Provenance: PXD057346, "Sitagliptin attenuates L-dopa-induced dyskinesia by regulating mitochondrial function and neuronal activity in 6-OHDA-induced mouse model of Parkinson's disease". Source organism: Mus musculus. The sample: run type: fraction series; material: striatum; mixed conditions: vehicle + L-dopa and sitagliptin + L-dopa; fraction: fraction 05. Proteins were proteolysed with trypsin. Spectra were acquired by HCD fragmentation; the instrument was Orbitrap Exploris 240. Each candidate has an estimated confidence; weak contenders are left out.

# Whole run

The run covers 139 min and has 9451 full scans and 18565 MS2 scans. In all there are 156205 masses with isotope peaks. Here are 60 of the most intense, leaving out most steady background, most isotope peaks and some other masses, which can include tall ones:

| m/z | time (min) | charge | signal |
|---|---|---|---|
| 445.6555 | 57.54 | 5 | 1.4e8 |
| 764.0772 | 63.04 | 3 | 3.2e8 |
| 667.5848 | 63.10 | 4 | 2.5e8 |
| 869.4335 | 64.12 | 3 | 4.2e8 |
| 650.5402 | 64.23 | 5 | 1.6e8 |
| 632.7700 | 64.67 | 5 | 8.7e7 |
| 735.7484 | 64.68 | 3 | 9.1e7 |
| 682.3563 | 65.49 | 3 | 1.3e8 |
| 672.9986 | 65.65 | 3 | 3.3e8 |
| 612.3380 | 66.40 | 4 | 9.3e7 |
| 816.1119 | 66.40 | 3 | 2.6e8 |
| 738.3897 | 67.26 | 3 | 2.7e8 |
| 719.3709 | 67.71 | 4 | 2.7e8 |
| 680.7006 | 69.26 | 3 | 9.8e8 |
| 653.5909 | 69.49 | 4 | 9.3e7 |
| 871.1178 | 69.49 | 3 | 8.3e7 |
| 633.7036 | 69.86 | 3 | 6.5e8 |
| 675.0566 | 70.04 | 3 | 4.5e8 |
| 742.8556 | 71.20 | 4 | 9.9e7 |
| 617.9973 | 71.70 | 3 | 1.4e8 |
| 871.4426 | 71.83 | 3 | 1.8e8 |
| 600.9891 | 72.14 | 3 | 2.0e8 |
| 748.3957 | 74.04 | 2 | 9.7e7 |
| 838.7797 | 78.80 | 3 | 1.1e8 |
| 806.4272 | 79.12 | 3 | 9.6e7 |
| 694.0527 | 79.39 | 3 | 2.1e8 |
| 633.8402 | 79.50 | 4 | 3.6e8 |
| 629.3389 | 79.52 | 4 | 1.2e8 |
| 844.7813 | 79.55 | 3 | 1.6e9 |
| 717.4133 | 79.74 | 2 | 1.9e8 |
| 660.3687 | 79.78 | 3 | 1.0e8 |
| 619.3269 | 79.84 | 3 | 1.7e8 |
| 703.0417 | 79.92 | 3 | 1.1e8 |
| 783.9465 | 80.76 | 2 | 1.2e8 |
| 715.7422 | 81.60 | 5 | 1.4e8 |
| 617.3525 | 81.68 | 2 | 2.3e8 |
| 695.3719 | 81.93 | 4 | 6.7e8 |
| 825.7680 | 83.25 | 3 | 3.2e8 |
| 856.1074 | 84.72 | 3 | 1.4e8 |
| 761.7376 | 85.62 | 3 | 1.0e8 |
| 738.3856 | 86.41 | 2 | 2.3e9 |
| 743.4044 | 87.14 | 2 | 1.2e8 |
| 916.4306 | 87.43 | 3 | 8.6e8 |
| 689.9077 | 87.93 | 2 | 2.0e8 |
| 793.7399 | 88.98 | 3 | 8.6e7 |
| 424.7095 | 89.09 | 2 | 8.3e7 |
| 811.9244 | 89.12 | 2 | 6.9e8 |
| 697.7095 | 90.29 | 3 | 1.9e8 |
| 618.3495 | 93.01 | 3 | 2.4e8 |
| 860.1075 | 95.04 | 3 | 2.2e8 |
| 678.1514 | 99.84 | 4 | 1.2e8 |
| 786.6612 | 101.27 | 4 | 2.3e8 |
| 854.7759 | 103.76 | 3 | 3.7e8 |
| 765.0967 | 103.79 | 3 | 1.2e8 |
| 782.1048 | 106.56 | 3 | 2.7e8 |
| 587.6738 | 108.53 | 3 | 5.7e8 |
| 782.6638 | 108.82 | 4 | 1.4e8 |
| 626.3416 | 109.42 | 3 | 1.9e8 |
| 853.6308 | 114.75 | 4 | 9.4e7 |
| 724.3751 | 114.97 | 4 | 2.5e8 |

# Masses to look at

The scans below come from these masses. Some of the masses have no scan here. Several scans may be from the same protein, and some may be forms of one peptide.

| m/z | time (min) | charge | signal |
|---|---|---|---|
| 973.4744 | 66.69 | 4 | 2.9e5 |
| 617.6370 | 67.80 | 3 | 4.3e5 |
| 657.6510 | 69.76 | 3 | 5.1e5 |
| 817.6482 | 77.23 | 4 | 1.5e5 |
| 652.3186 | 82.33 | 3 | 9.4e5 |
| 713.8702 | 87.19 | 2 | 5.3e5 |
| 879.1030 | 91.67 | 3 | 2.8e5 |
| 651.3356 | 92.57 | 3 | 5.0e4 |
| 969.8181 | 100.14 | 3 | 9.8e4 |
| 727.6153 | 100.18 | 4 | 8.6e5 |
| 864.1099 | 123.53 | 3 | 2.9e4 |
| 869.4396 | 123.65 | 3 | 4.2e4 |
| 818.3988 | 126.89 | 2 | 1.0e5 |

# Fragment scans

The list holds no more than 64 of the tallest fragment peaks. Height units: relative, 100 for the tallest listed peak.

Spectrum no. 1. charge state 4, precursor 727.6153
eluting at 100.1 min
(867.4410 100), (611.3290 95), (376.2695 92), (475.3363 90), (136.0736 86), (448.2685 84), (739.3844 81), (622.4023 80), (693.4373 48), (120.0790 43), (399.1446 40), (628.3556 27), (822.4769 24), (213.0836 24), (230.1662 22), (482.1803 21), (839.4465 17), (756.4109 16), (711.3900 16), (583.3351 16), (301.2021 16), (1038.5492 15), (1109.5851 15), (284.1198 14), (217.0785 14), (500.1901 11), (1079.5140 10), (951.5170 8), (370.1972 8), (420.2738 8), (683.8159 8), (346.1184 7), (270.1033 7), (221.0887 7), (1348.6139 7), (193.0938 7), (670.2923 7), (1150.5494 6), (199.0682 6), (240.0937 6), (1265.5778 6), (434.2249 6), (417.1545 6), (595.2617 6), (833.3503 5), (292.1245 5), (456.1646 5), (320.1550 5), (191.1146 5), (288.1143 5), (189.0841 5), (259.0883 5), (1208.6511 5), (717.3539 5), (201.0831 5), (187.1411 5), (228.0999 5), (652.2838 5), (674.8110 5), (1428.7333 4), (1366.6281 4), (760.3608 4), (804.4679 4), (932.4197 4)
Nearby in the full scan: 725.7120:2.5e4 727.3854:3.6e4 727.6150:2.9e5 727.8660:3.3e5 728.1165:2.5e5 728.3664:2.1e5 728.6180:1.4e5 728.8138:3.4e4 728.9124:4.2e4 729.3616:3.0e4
Annotation: 376.2695 [y1+ +K[+229.1629]]; 475.3363 [y2+ +V]; 622.4023 [y3+ +F]; 693.4373 [y4+ +A]; 822.4769 [y5+ +E]; 951.5170 [y6+ +E]; 1038.5492 [y7+ +S]; 1109.5851 [y8+ +A]; 1208.6511 [y9+ +V]; 1428.7333 [y11+ +GY]; 301.2021 [b1+ +[+229.1629]-A]; 448.2685 [b2+ +F]; 611.3290 [b3+ +Y]; 739.3844 [b4+ +Q]; 867.4410 [b5+ +Q]; 1079.5140 [b7+ +PD]; 1150.5494 [b8+ +A]; 1265.5778 [b9+ +D]; 1366.6281 [b10+ +T]; 804.4679 [y5-H2O+]; 1348.6139 [b10-H2O+]; 420.2738 [a2+]; 583.3351 [a3+]; 711.3900 [a4+]; 839.4465 [a5+]; 189.0841 [int DT-CO]; 193.0938 [int GY-CO]; 199.0682 [int DT-H2O]; 201.0831 [int EA]; 213.0836 [int PD]; 217.0785 [int DT]; 221.0887 [int GY]; 259.0883 [int EE]; 270.1033 [int ADT-H2O]; 284.1198 [int PDA]; 288.1143 [int ADT]; 292.1245 [int YQ]; 320.1550 [int GYV]; 346.1184 [int SEE]; 399.1446 [int PDAD]; 417.1545 [int ASEE]; 500.1901 [int PDADT]; 120.0790 [F immonium]; 136.0736 [Y immonium]; 230.1662 [tag ion]
Sequence: [+229.1629]-AFYQQPDADTIGYVASEEAFVK[+229.1629] (confidence 0.99)

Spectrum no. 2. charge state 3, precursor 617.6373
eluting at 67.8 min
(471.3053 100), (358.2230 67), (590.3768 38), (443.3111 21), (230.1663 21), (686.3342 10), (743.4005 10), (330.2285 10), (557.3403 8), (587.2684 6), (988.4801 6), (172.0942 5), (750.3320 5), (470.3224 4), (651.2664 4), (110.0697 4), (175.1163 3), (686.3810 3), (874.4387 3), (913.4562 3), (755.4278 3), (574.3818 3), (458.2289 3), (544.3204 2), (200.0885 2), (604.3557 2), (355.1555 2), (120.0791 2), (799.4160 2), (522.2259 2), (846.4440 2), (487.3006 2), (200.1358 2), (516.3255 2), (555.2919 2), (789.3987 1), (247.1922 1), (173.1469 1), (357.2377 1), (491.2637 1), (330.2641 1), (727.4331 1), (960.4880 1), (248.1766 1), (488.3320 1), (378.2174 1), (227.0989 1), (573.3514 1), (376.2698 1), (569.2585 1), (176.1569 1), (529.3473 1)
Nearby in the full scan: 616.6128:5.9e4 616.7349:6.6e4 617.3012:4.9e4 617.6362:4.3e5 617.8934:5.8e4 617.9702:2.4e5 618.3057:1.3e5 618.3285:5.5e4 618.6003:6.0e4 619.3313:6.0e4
Annotation: 175.1163 [y1+ +R]; 522.2259 [y4+ +AM[+15.9949]E]; 651.2664 [y5+ +E]; 750.3320 [y6+ +V]; 557.3403 [b2+ +[+229.1629]-VK[+100.0160]]; 686.3810 [b3+ +E]; 743.4005 [b4+ +G]; 874.4387 [b5+ +M]; 988.4801 [b6+ +N]; 458.2289 [y4-CH4SO+]; 587.2684 [y5-CH4SO+]; 686.3342 [y6-CH4SO+]; 799.4160 [y7-CH4SO+]; 913.4562 [y8-CH4SO+]; 529.3473 [a2+]; 846.4440 [a5+]; 960.4880 [a6+]; 230.1663 [tag ion]
Sequence: [+229.1629]-VK[+100.0160]EGMNIVEAM[+15.9949]ER (confidence 0.40)

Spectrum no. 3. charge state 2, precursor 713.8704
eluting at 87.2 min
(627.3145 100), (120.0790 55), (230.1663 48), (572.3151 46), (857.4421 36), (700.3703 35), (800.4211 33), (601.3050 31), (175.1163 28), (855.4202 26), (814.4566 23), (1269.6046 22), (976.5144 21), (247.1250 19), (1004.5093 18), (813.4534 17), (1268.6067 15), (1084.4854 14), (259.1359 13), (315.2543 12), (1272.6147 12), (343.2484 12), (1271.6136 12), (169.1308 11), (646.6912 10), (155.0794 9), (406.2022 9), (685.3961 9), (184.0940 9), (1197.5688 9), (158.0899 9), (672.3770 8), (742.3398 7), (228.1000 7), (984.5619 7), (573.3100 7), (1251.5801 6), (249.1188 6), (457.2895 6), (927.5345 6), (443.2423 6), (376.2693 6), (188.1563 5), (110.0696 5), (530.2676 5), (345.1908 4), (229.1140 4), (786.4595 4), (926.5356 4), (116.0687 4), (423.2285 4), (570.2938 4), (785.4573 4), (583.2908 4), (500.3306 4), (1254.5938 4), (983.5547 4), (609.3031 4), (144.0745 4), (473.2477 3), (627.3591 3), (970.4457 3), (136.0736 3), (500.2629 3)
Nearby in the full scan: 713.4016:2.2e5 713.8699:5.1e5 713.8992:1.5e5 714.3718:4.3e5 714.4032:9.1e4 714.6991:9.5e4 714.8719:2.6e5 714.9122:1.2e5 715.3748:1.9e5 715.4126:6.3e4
Annotation: 175.1163 [y1+ +R]; 423.2285 [y3+ +FT]; 570.2938 [y4+ +F]; 627.3145 [y5+ +G]; 742.3398 [y6+ +D]; 855.4202 [y7+ +I]; 970.4457 [y8+ +D]; 1084.4854 [y9+ +N]; 343.2484 [b1+ +[+229.1629]-L]; 457.2895 [b2+ +N]; 572.3151 [b3+ +D]; 685.3961 [b4+ +I]; 800.4211 [b5+ +D]; 857.4421 [b6+ +G]; 1004.5093 [b7+ +F]; 158.0899 [y1-NH3+]; 259.1359 [y2-NH3+]; 406.2022 [y3-NH3+]; 609.3031 [y5-H2O+]; 315.2543 [a1+]; 976.5144 [a7+]; 229.1140 [int DI]; 249.1188 [int FT]; 120.0790 [F immonium]; 230.1663 [tag ion]
Sequence: [+229.1629]-LNDIDGFFTR (confidence 0.99)

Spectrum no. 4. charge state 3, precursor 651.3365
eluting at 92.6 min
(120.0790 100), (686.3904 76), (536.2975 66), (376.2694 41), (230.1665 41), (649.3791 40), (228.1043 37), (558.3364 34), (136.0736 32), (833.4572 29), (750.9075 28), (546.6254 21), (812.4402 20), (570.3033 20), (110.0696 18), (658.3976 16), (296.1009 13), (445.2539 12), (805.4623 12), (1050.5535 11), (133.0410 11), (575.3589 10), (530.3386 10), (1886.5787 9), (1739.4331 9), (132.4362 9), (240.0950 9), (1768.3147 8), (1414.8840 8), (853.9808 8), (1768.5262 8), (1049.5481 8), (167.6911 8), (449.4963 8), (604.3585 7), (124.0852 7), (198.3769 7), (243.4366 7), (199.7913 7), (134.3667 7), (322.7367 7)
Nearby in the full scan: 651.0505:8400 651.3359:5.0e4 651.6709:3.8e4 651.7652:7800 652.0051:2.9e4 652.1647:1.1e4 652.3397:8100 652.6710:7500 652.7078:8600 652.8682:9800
Annotation: 376.2694 [y1+ +K[+229.1629]]; 536.2975 [y2+ +C[+57.0215]]; 649.3791 [y3+ +I]; 812.4402 [y4+ +Y]; 445.2539 [b2+ +[+229.1629]-QS]; 558.3364 [b3+ +L]; 686.3904 [b4+ +Q]; 833.4572 [b5+ +F]; 530.3386 [a3+]; 658.3976 [a4+]; 805.4623 [a5+]; 120.0790 [F immonium]; 133.0410 [C(cam) immonium]; 136.0736 [Y immonium]; 230.1665 [tag ion]
Sequence: [+229.1629]-QSLQFFC[+57.0215]YIC[+57.0215]K[+229.1629] (confidence 0.99)

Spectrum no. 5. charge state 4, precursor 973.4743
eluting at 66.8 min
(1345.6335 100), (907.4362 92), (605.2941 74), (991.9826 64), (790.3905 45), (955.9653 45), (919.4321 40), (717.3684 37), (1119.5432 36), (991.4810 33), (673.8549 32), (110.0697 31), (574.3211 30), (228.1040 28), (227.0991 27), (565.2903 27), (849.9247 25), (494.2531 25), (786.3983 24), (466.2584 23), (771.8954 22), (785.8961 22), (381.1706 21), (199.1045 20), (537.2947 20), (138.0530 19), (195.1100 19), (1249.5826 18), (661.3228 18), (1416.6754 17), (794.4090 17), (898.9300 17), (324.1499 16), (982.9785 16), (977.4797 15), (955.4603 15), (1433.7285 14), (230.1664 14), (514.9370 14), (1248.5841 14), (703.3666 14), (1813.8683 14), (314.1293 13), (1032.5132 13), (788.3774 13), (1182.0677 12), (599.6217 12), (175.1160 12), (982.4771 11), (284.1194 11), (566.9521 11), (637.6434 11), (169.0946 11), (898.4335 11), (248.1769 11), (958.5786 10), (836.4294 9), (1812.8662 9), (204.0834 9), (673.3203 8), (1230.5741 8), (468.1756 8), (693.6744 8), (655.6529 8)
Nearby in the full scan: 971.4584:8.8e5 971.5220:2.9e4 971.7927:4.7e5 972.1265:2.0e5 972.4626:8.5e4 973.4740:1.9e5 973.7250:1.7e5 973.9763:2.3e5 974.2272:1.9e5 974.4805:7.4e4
Annotation: 175.1160 [y1+ +R]; 574.3211 [y5+]; 703.3666 [y6+ +E]; 790.3905 [y7+ +S]; 919.4321 [y8+ +E]; 1032.5132 [y9+ +L]; 1119.5432 [y10+ +S]; 1248.5841 [y11+ +E]; 1345.6335 [y12+ +P]; 673.3203 [y12++]; 1416.6754 [y13+ +A]; 1812.8662 [y17+]; 955.4603 [y18++ +P]; 958.5786 [b4+]; 673.8549 [b8++]; 1433.7285 [b9+ +S]; 717.3684 [b9++]; 785.8961 [b10++ +H]; 849.9247 [b11++ +Q]; 566.9521 [b11+++]; 1813.8683 [b12+ +D]; 907.4362 [b12++]; 605.2941 [b12+++]; 955.9653 [b13++ +P]; 637.6434 [b13+++]; 991.4810 [b14++ +A]; 661.3228 [b14+++]; 693.6744 [b15+++ +P]; 1230.5741 [y11-H2O+]; 898.4335 [b12-H2O++]; 898.9300 [b12-NH3++]; 982.4771 [b14-H2O++]; 169.0946 [int PA]; 195.1100 [int PP]; 199.1045 [int PE-CO]; 227.0991 [int PE]; 284.1194 [int DPA]; 314.1293 [int PES]; 324.1499 [int PPE]; 381.1706 [int DPAP]; 468.1756 [int DSHQ]; 494.2531 [int PPEGL]; 565.2903 [int PPEGLA]; 110.0697 [H immonium]; 230.1664 [tag ion]; 786.3983 [b10++ M+1]; 982.9785 [b14-H2O++ M+1]; 991.9826 [b14++ M+1]; 1249.5826 [y11+ M+1]
Sequence: [+229.1629]-K[+229.1629]LEESGEDSHQDPAPPEGLAPESLESEATNLR (confidence 0.99)

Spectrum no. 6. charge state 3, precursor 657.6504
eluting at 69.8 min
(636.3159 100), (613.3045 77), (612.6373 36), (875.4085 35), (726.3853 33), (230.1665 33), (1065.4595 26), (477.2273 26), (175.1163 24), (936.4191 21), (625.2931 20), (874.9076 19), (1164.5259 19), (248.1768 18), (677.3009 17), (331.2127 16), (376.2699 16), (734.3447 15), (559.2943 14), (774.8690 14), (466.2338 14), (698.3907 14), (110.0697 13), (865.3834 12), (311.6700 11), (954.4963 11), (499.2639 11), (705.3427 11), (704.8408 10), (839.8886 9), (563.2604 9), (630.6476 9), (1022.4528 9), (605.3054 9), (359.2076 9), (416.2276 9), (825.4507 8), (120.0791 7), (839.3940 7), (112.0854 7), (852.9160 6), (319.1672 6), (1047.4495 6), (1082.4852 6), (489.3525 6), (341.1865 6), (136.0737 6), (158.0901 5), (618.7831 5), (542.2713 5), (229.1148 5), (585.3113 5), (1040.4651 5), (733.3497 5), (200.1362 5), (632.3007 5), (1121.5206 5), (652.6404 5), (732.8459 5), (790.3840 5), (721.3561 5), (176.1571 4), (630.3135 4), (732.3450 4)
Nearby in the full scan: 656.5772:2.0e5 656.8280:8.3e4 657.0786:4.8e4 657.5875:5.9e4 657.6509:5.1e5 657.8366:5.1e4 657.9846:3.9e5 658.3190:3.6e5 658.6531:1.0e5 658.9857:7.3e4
Annotation: 175.1163 [y1+ +R]; 319.1672 [y3+ +GS]; 466.2338 [y4+ +F]; 311.6700 [y5++ +R]; 477.2273 [y8++ +AME]; 1082.4852 [y9+ +E]; 704.8408 [y12++ +NIV]; 359.2076 [b1+ +[+229.1629]-E]; 416.2276 [b2+ +G]; 563.2604 [b3+ +M[+15.9949]]; 677.3009 [b4+ +N]; 790.3840 [b5+ +I]; 158.0901 [y1-NH3+]; 605.3054 [y5-NH3+]; 734.3447 [y6-NH3+]; 865.3834 [y7-NH3+]; 936.4191 [y8-NH3+]; 1065.4595 [y9-NH3+]; 1164.5259 [y10-NH3+]; 499.2639 [b3-CH4SO+]; 613.3045 [b4-CH4SO+]; 726.3853 [b5-CH4SO+]; 825.4507 [b6-CH4SO+]; 954.4963 [b7-CH4SO+]; 331.2127 [a1+]; 636.3159 [p-CH4SO+++]; 112.0854 [R-NH3 immonium]; 120.0791 [F immonium]; 230.1665 [tag ion]; 705.3427 [y12++ M+1]
Sequence: [+229.1629]-EGM[+15.9949]NIVEAMERFGSR (confidence 0.99)

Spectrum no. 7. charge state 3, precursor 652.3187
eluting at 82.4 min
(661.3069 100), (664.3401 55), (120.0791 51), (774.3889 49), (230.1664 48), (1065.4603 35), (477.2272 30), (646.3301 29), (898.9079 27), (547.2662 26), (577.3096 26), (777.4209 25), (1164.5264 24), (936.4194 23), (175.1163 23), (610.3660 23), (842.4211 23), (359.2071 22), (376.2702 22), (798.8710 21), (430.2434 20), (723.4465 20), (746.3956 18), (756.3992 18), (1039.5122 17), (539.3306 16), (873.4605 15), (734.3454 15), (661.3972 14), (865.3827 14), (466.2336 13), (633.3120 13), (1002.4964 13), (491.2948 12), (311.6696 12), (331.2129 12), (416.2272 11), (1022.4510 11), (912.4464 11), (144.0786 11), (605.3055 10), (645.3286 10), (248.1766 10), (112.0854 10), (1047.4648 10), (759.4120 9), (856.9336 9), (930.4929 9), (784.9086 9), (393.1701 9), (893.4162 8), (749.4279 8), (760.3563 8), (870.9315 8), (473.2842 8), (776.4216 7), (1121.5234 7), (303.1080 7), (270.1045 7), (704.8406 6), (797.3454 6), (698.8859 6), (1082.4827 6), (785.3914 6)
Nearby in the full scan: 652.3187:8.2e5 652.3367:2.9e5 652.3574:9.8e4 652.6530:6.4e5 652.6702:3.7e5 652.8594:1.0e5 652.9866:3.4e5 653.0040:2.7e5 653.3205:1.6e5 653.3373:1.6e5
Relative to scan 6, the neutral mass is about 16.00 Da lighter. The peaks in common include scan 6's b1+, b2+, y1+, y4+, y5++, y8++, y9+ and y12++. Moved by the same mass: that scan's b3+ to 547.2662, b4+ to 661.3069, b5+ to 774.3889.
Annotation: 175.1163 [y1+ +R]; 466.2336 [y4+ +FGS]; 311.6696 [y5++ +R]; 477.2272 [y8++ +AME]; 1082.4827 [y9+ +E]; 704.8406 [y12++ +NIV]; 798.8710 [y14++ +GM]; 359.2071 [b1+ +[+229.1629]-E]; 416.2272 [b2+ +G]; 547.2662 [b3+ +M]; 661.3069 [b4+ +N]; 774.3889 [b5+ +I]; 873.4605 [b6+ +V]; 1002.4964 [b7+ +E]; 605.3055 [y5-NH3+]; 734.3454 [y6-NH3+]; 865.3827 [y7-NH3+]; 936.4194 [y8-NH3+]; 1065.4603 [y9-NH3+]; 1164.5264 [y10-NH3+]; 331.2129 [a1+]; 633.3120 [a4+]; 746.3956 [a5+]; 303.1080 [int GMN]; 112.0854 [R-NH3 immonium]; 120.0791 [F immonium]; 230.1664 [tag ion]
Sequence: [+229.1629]-EGMNIVEAMERFGSR (confidence 0.99)

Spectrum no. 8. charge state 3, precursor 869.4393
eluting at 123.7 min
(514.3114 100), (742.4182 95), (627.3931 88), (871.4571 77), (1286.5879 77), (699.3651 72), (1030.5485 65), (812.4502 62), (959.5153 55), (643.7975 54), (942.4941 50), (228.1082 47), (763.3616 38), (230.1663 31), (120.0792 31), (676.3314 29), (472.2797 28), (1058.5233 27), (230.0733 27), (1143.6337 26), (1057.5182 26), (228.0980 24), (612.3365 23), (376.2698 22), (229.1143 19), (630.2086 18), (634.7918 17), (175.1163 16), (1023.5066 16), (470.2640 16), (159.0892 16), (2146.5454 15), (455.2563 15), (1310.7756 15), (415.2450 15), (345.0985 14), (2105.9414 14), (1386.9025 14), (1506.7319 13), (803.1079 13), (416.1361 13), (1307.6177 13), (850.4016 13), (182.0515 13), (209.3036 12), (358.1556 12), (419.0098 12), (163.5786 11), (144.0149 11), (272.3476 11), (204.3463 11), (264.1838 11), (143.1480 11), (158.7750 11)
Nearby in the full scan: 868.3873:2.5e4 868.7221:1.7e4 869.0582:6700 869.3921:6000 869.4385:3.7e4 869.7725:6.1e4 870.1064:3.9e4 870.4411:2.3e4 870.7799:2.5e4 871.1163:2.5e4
Annotation: 175.1163 [y1+ +R]; 472.2797 [y4+ +PVT]; 676.3314 [y6+ +GM[+15.9949]]; 763.3616 [y7+ +S]; 1023.5066 [y9+ +FL]; 415.2450 [b2+ +[+229.1629]-NA]; 514.3114 [b3+ +V]; 627.3931 [b4+ +L]; 742.4182 [b5+ +D]; 871.4571 [b6+ +E]; 942.4941 [b7+ +A]; 1057.5182 [b8+ +N[+0.9840]]; 1286.5879 [b10+ +ND]; 455.2563 [y4-NH3+]; 612.3365 [y6-CH4SO+]; 699.3651 [y7-CH4SO+]; 812.4502 [y8-CH4SO+]; 959.5153 [y9-CH4SO+]; 1030.5485 [y10-CH4SO+]; 1143.6337 [y11-CH4SO+]; 229.1143 [int LD]; 230.0733 [int N[+0.9840]N]; 345.0985 [int N[+0.9840]ND]; 358.1556 [int LDE]; 416.1361 [int AN[+0.9840]ND]; 120.0792 [F immonium]; 230.1663 [tag ion]; 1058.5233 [b8+ M+1]
Sequence: [+229.1629]-NAVLDEAN[+0.9840]NDILAFLSGM[+15.9949]PVTR (confidence 0.85)

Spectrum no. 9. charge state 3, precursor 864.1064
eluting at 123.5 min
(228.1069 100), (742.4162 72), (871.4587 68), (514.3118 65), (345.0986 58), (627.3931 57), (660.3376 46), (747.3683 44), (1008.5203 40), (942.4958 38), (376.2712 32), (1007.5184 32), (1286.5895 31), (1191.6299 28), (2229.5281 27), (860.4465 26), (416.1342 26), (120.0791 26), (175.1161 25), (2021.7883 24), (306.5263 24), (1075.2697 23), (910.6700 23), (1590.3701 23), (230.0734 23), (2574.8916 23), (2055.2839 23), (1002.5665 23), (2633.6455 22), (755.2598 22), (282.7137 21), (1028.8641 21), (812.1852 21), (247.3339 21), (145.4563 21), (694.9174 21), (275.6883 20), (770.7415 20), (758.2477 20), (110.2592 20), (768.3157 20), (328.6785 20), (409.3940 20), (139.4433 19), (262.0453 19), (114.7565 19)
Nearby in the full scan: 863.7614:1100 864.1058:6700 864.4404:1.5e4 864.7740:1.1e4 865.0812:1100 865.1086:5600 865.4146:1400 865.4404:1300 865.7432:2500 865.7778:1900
Compared with scan 8, the neutral mass is about 16.00 Da lighter. The peaks in common include scan 8's b3+, b4+, b5+, b6+, b7+, b10+ and y1+. Shifted by that mass: that scan's y6+ to 660.3376, y7+ to 747.3683, y9+ to 1007.5184.
Annotation: 175.1161 [y1+ +R]; 660.3376 [y6+]; 747.3683 [y7+ +S]; 860.4465 [y8+ +L]; 1007.5184 [y9+ +F]; 1191.6299 [y11+ +LA]; 514.3118 [b3+ +[+229.1629]-NAV]; 627.3931 [b4+ +L]; 742.4162 [b5+ +D]; 871.4587 [b6+ +E]; 942.4958 [b7+ +A]; 1286.5895 [b10+ +NN[+0.9840]D]; 345.0986 [int NN[+0.9840]D]; 416.1342 [int ANN[+0.9840]D]; 120.0791 [F immonium]; 1008.5203 [y9+ M+1]
Sequence: [+229.1629]-NAVLDEANN[+0.9840]DILAFLSGMPVTR (confidence 0.60); [+229.1629]-NAVLDEAN[+0.9840]NDILAFLSGMPVTR (confidence 0.25)

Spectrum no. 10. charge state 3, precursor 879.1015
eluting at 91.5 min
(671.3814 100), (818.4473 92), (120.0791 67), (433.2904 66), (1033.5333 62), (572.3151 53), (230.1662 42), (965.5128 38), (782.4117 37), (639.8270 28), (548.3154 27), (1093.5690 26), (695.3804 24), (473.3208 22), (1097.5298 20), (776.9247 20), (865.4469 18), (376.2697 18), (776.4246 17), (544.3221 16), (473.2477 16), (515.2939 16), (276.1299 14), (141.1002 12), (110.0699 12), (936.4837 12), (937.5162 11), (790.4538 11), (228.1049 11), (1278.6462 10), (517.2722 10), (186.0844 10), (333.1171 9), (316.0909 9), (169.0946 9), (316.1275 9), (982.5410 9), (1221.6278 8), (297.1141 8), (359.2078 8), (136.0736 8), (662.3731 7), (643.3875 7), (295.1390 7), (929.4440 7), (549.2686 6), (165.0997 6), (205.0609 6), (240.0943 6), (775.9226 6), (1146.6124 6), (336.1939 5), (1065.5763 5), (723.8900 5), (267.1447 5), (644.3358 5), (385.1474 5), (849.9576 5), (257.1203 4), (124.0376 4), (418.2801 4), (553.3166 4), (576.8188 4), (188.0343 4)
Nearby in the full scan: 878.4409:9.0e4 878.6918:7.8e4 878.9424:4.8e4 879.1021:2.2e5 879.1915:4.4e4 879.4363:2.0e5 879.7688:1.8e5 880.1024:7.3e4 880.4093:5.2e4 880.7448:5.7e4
Annotation: 376.2697 [y1+ +K[+229.1629]]; 433.2904 [y2+ +G]; 548.3154 [y3+ +D]; 695.3804 [y4+ +F]; 782.4117 [y5+ +S]; 929.4440 [y6+ +M[+15.9949]]; 1097.5298 [y8+ +PA]; 549.2686 [y8++]; 359.2078 [b1+ +[+229.1629]-E]; 473.2477 [b2+ +N]; 572.3151 [b3+ +V]; 671.3814 [b4+ +V]; 818.4473 [b5+ +F]; 965.5128 [b6+ +F]; 1093.5690 [b7+ +Q]; 1221.6278 [b8+ +Q]; 1278.6462 [b9+ +G]; 865.4469 [y6-CH4SO+]; 936.4837 [y7-CH4SO+]; 1033.5333 [y8-CH4SO+]; 517.2722 [y8-CH4SO++]; 1146.6124 [y9-CH4SO+]; 544.3221 [a3+]; 643.3875 [a4+]; 790.4538 [a5+]; 937.5162 [a6+]; 1065.5763 [a7+]; 141.1002 [int PA-CO]; 169.0946 [int PA]; 186.0844 [int QG]; 205.0609 [int GM[+15.9949]]; 257.1203 [int QQ]; 267.1447 [int FF-CO]; 276.1299 [int FQ]; 295.1390 [int FF]; 316.1275 [int PAM[+15.9949]]; 333.1171 [int QGM[+15.9949]]; 120.0791 [F immonium]; 230.1662 [tag ion]
Sequence: [+229.1629]-ENVVFFQQGM[+15.9949]LPAM[+15.9949]SFDGK[+229.1629] (confidence 0.99)

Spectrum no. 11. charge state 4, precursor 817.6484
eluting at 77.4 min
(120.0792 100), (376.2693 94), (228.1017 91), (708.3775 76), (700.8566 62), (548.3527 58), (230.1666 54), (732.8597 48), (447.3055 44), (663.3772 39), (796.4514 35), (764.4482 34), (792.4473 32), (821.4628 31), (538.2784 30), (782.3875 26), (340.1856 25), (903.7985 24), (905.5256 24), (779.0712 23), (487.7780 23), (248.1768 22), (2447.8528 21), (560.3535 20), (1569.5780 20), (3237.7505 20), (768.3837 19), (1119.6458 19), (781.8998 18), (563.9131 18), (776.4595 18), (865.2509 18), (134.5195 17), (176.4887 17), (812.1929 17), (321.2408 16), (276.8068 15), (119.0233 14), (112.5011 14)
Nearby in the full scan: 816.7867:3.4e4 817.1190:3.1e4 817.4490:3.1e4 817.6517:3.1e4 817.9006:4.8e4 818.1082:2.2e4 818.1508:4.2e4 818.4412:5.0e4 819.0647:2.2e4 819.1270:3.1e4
Annotation: 376.2693 [y1+ +K[+229.1629]]; 447.3055 [y2+ +A]; 548.3527 [y3+ +T]; 708.3775 [y4+ +C[+57.0215]]; 821.4628 [y5+ +I]; 340.1856 [b5++]; 792.4473 [b6+ +I]; 905.5256 [b7+ +L]; 487.7780 [b8-H2O++]; 764.4482 [a6+]; 120.0792 [F immonium]; 230.1666 [tag ion]
Sequence: [+229.1629]-HTGPGILSM[+15.9949]AN[+0.9840]AGPNTN[+0.9840]GSQFFIC[+57.0215]TAK[+229.1629] (confidence 0.35); [+229.1629]-HTGPGILSM[+15.9949]ANAGPN[+0.9840]TN[+0.9840]GSQFFIC[+57.0215]TAK[+229.1629] (confidence 0.30); [+229.1629]-HTGPGILSM[+15.9949]AN[+0.9840]AGPN[+0.9840]TNGSQFFIC[+57.0215]TAK[+229.1629] (confidence 0.05); [+229.1629]-HTGPGILSM[+15.9949]ANAGPNTN[+0.9840]GSQ[+0.9840]FFIC[+57.0215]TAK[+229.1629] (confidence 0.05)
Too few site-determining ions to place the modification firmly.

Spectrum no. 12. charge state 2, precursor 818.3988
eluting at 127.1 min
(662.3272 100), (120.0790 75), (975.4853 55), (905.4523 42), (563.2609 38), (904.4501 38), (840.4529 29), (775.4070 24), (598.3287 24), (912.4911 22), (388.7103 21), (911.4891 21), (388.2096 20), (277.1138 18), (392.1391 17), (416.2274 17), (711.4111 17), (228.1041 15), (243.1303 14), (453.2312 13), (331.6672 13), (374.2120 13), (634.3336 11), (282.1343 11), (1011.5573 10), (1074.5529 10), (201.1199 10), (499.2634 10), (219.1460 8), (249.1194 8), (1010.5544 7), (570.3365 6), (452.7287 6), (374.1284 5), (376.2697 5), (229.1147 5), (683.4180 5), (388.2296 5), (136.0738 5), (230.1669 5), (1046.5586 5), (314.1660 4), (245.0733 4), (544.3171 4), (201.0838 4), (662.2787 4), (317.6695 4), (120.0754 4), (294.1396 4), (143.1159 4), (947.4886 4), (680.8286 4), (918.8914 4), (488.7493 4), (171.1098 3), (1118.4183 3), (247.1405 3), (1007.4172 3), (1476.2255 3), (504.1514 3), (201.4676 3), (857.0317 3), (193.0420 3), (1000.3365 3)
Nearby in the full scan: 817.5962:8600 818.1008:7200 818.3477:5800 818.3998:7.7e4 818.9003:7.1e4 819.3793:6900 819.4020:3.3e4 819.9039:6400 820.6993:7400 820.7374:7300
Annotation: -
Sequence: unknown

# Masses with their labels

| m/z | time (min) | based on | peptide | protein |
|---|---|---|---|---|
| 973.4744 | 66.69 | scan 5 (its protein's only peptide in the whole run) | [+229.1629]-K[+229.1629]LEESGEDSHQDPAPPEGLAPESLESEATNLR | Senp7 (rests on one peptide) |
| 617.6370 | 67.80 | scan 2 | [+229.1629]-VK[+100.0160]EGMNIVEAM[+15.9949]ER (only a guess) | Ppia, if the peptide is right |
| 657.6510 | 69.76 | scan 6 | [+229.1629]-EGM[+15.9949]NIVEAMERFGSR | Ppia |
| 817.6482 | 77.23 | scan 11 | [+229.1629]-HTGPGILSM[+15.9949]AN[+0.9840]AGPNTN[+0.9840]GSQFFIC[+57.0215]TAK[+229.1629] (site uncertain) | Ppia |
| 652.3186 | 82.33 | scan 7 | [+229.1629]-EGMNIVEAMERFGSR | Ppia |
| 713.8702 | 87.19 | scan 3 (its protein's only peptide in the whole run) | [+229.1629]-LNDIDGFFTR | Qsox1 (rests on one peptide) |
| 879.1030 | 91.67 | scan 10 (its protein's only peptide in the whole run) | [+229.1629]-ENVVFFQQGM[+15.9949]LPAM[+15.9949]SFDGK[+229.1629] | Uap1 (rests on one peptide) |
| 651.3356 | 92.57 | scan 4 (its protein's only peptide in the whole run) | [+229.1629]-QSLQFFC[+57.0215]YIC[+57.0215]K[+229.1629] | Ciz1 (rests on one peptide) |
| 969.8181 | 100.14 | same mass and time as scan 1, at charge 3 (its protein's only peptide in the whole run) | [+229.1629]-AFYQQPDADTIGYVASEEAFVK[+229.1629] | Cltb (rests on one peptide) |
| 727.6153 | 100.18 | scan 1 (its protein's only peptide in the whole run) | [+229.1629]-AFYQQPDADTIGYVASEEAFVK[+229.1629] | Cltb (rests on one peptide) |
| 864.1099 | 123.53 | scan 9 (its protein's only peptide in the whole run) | [+229.1629]-NAVLDEANN[+0.9840]DILAFLSGMPVTR (uncertain) | Dagla (rests on one peptide) |
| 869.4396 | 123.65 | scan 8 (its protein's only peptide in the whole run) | [+229.1629]-NAVLDEAN[+0.9840]NDILAFLSGM[+15.9949]PVTR | Dagla (rests on one peptide) |
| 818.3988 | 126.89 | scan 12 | unknown | - |

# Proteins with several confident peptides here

- Scans 6, 7 and 11: 2 peptides of Peptidyl-prolyl cis-trans isomerase A (Ppia, P17742). These scans cover residues 92-118 and 134-148 of its 164 residues. Scan 2 may belong here too.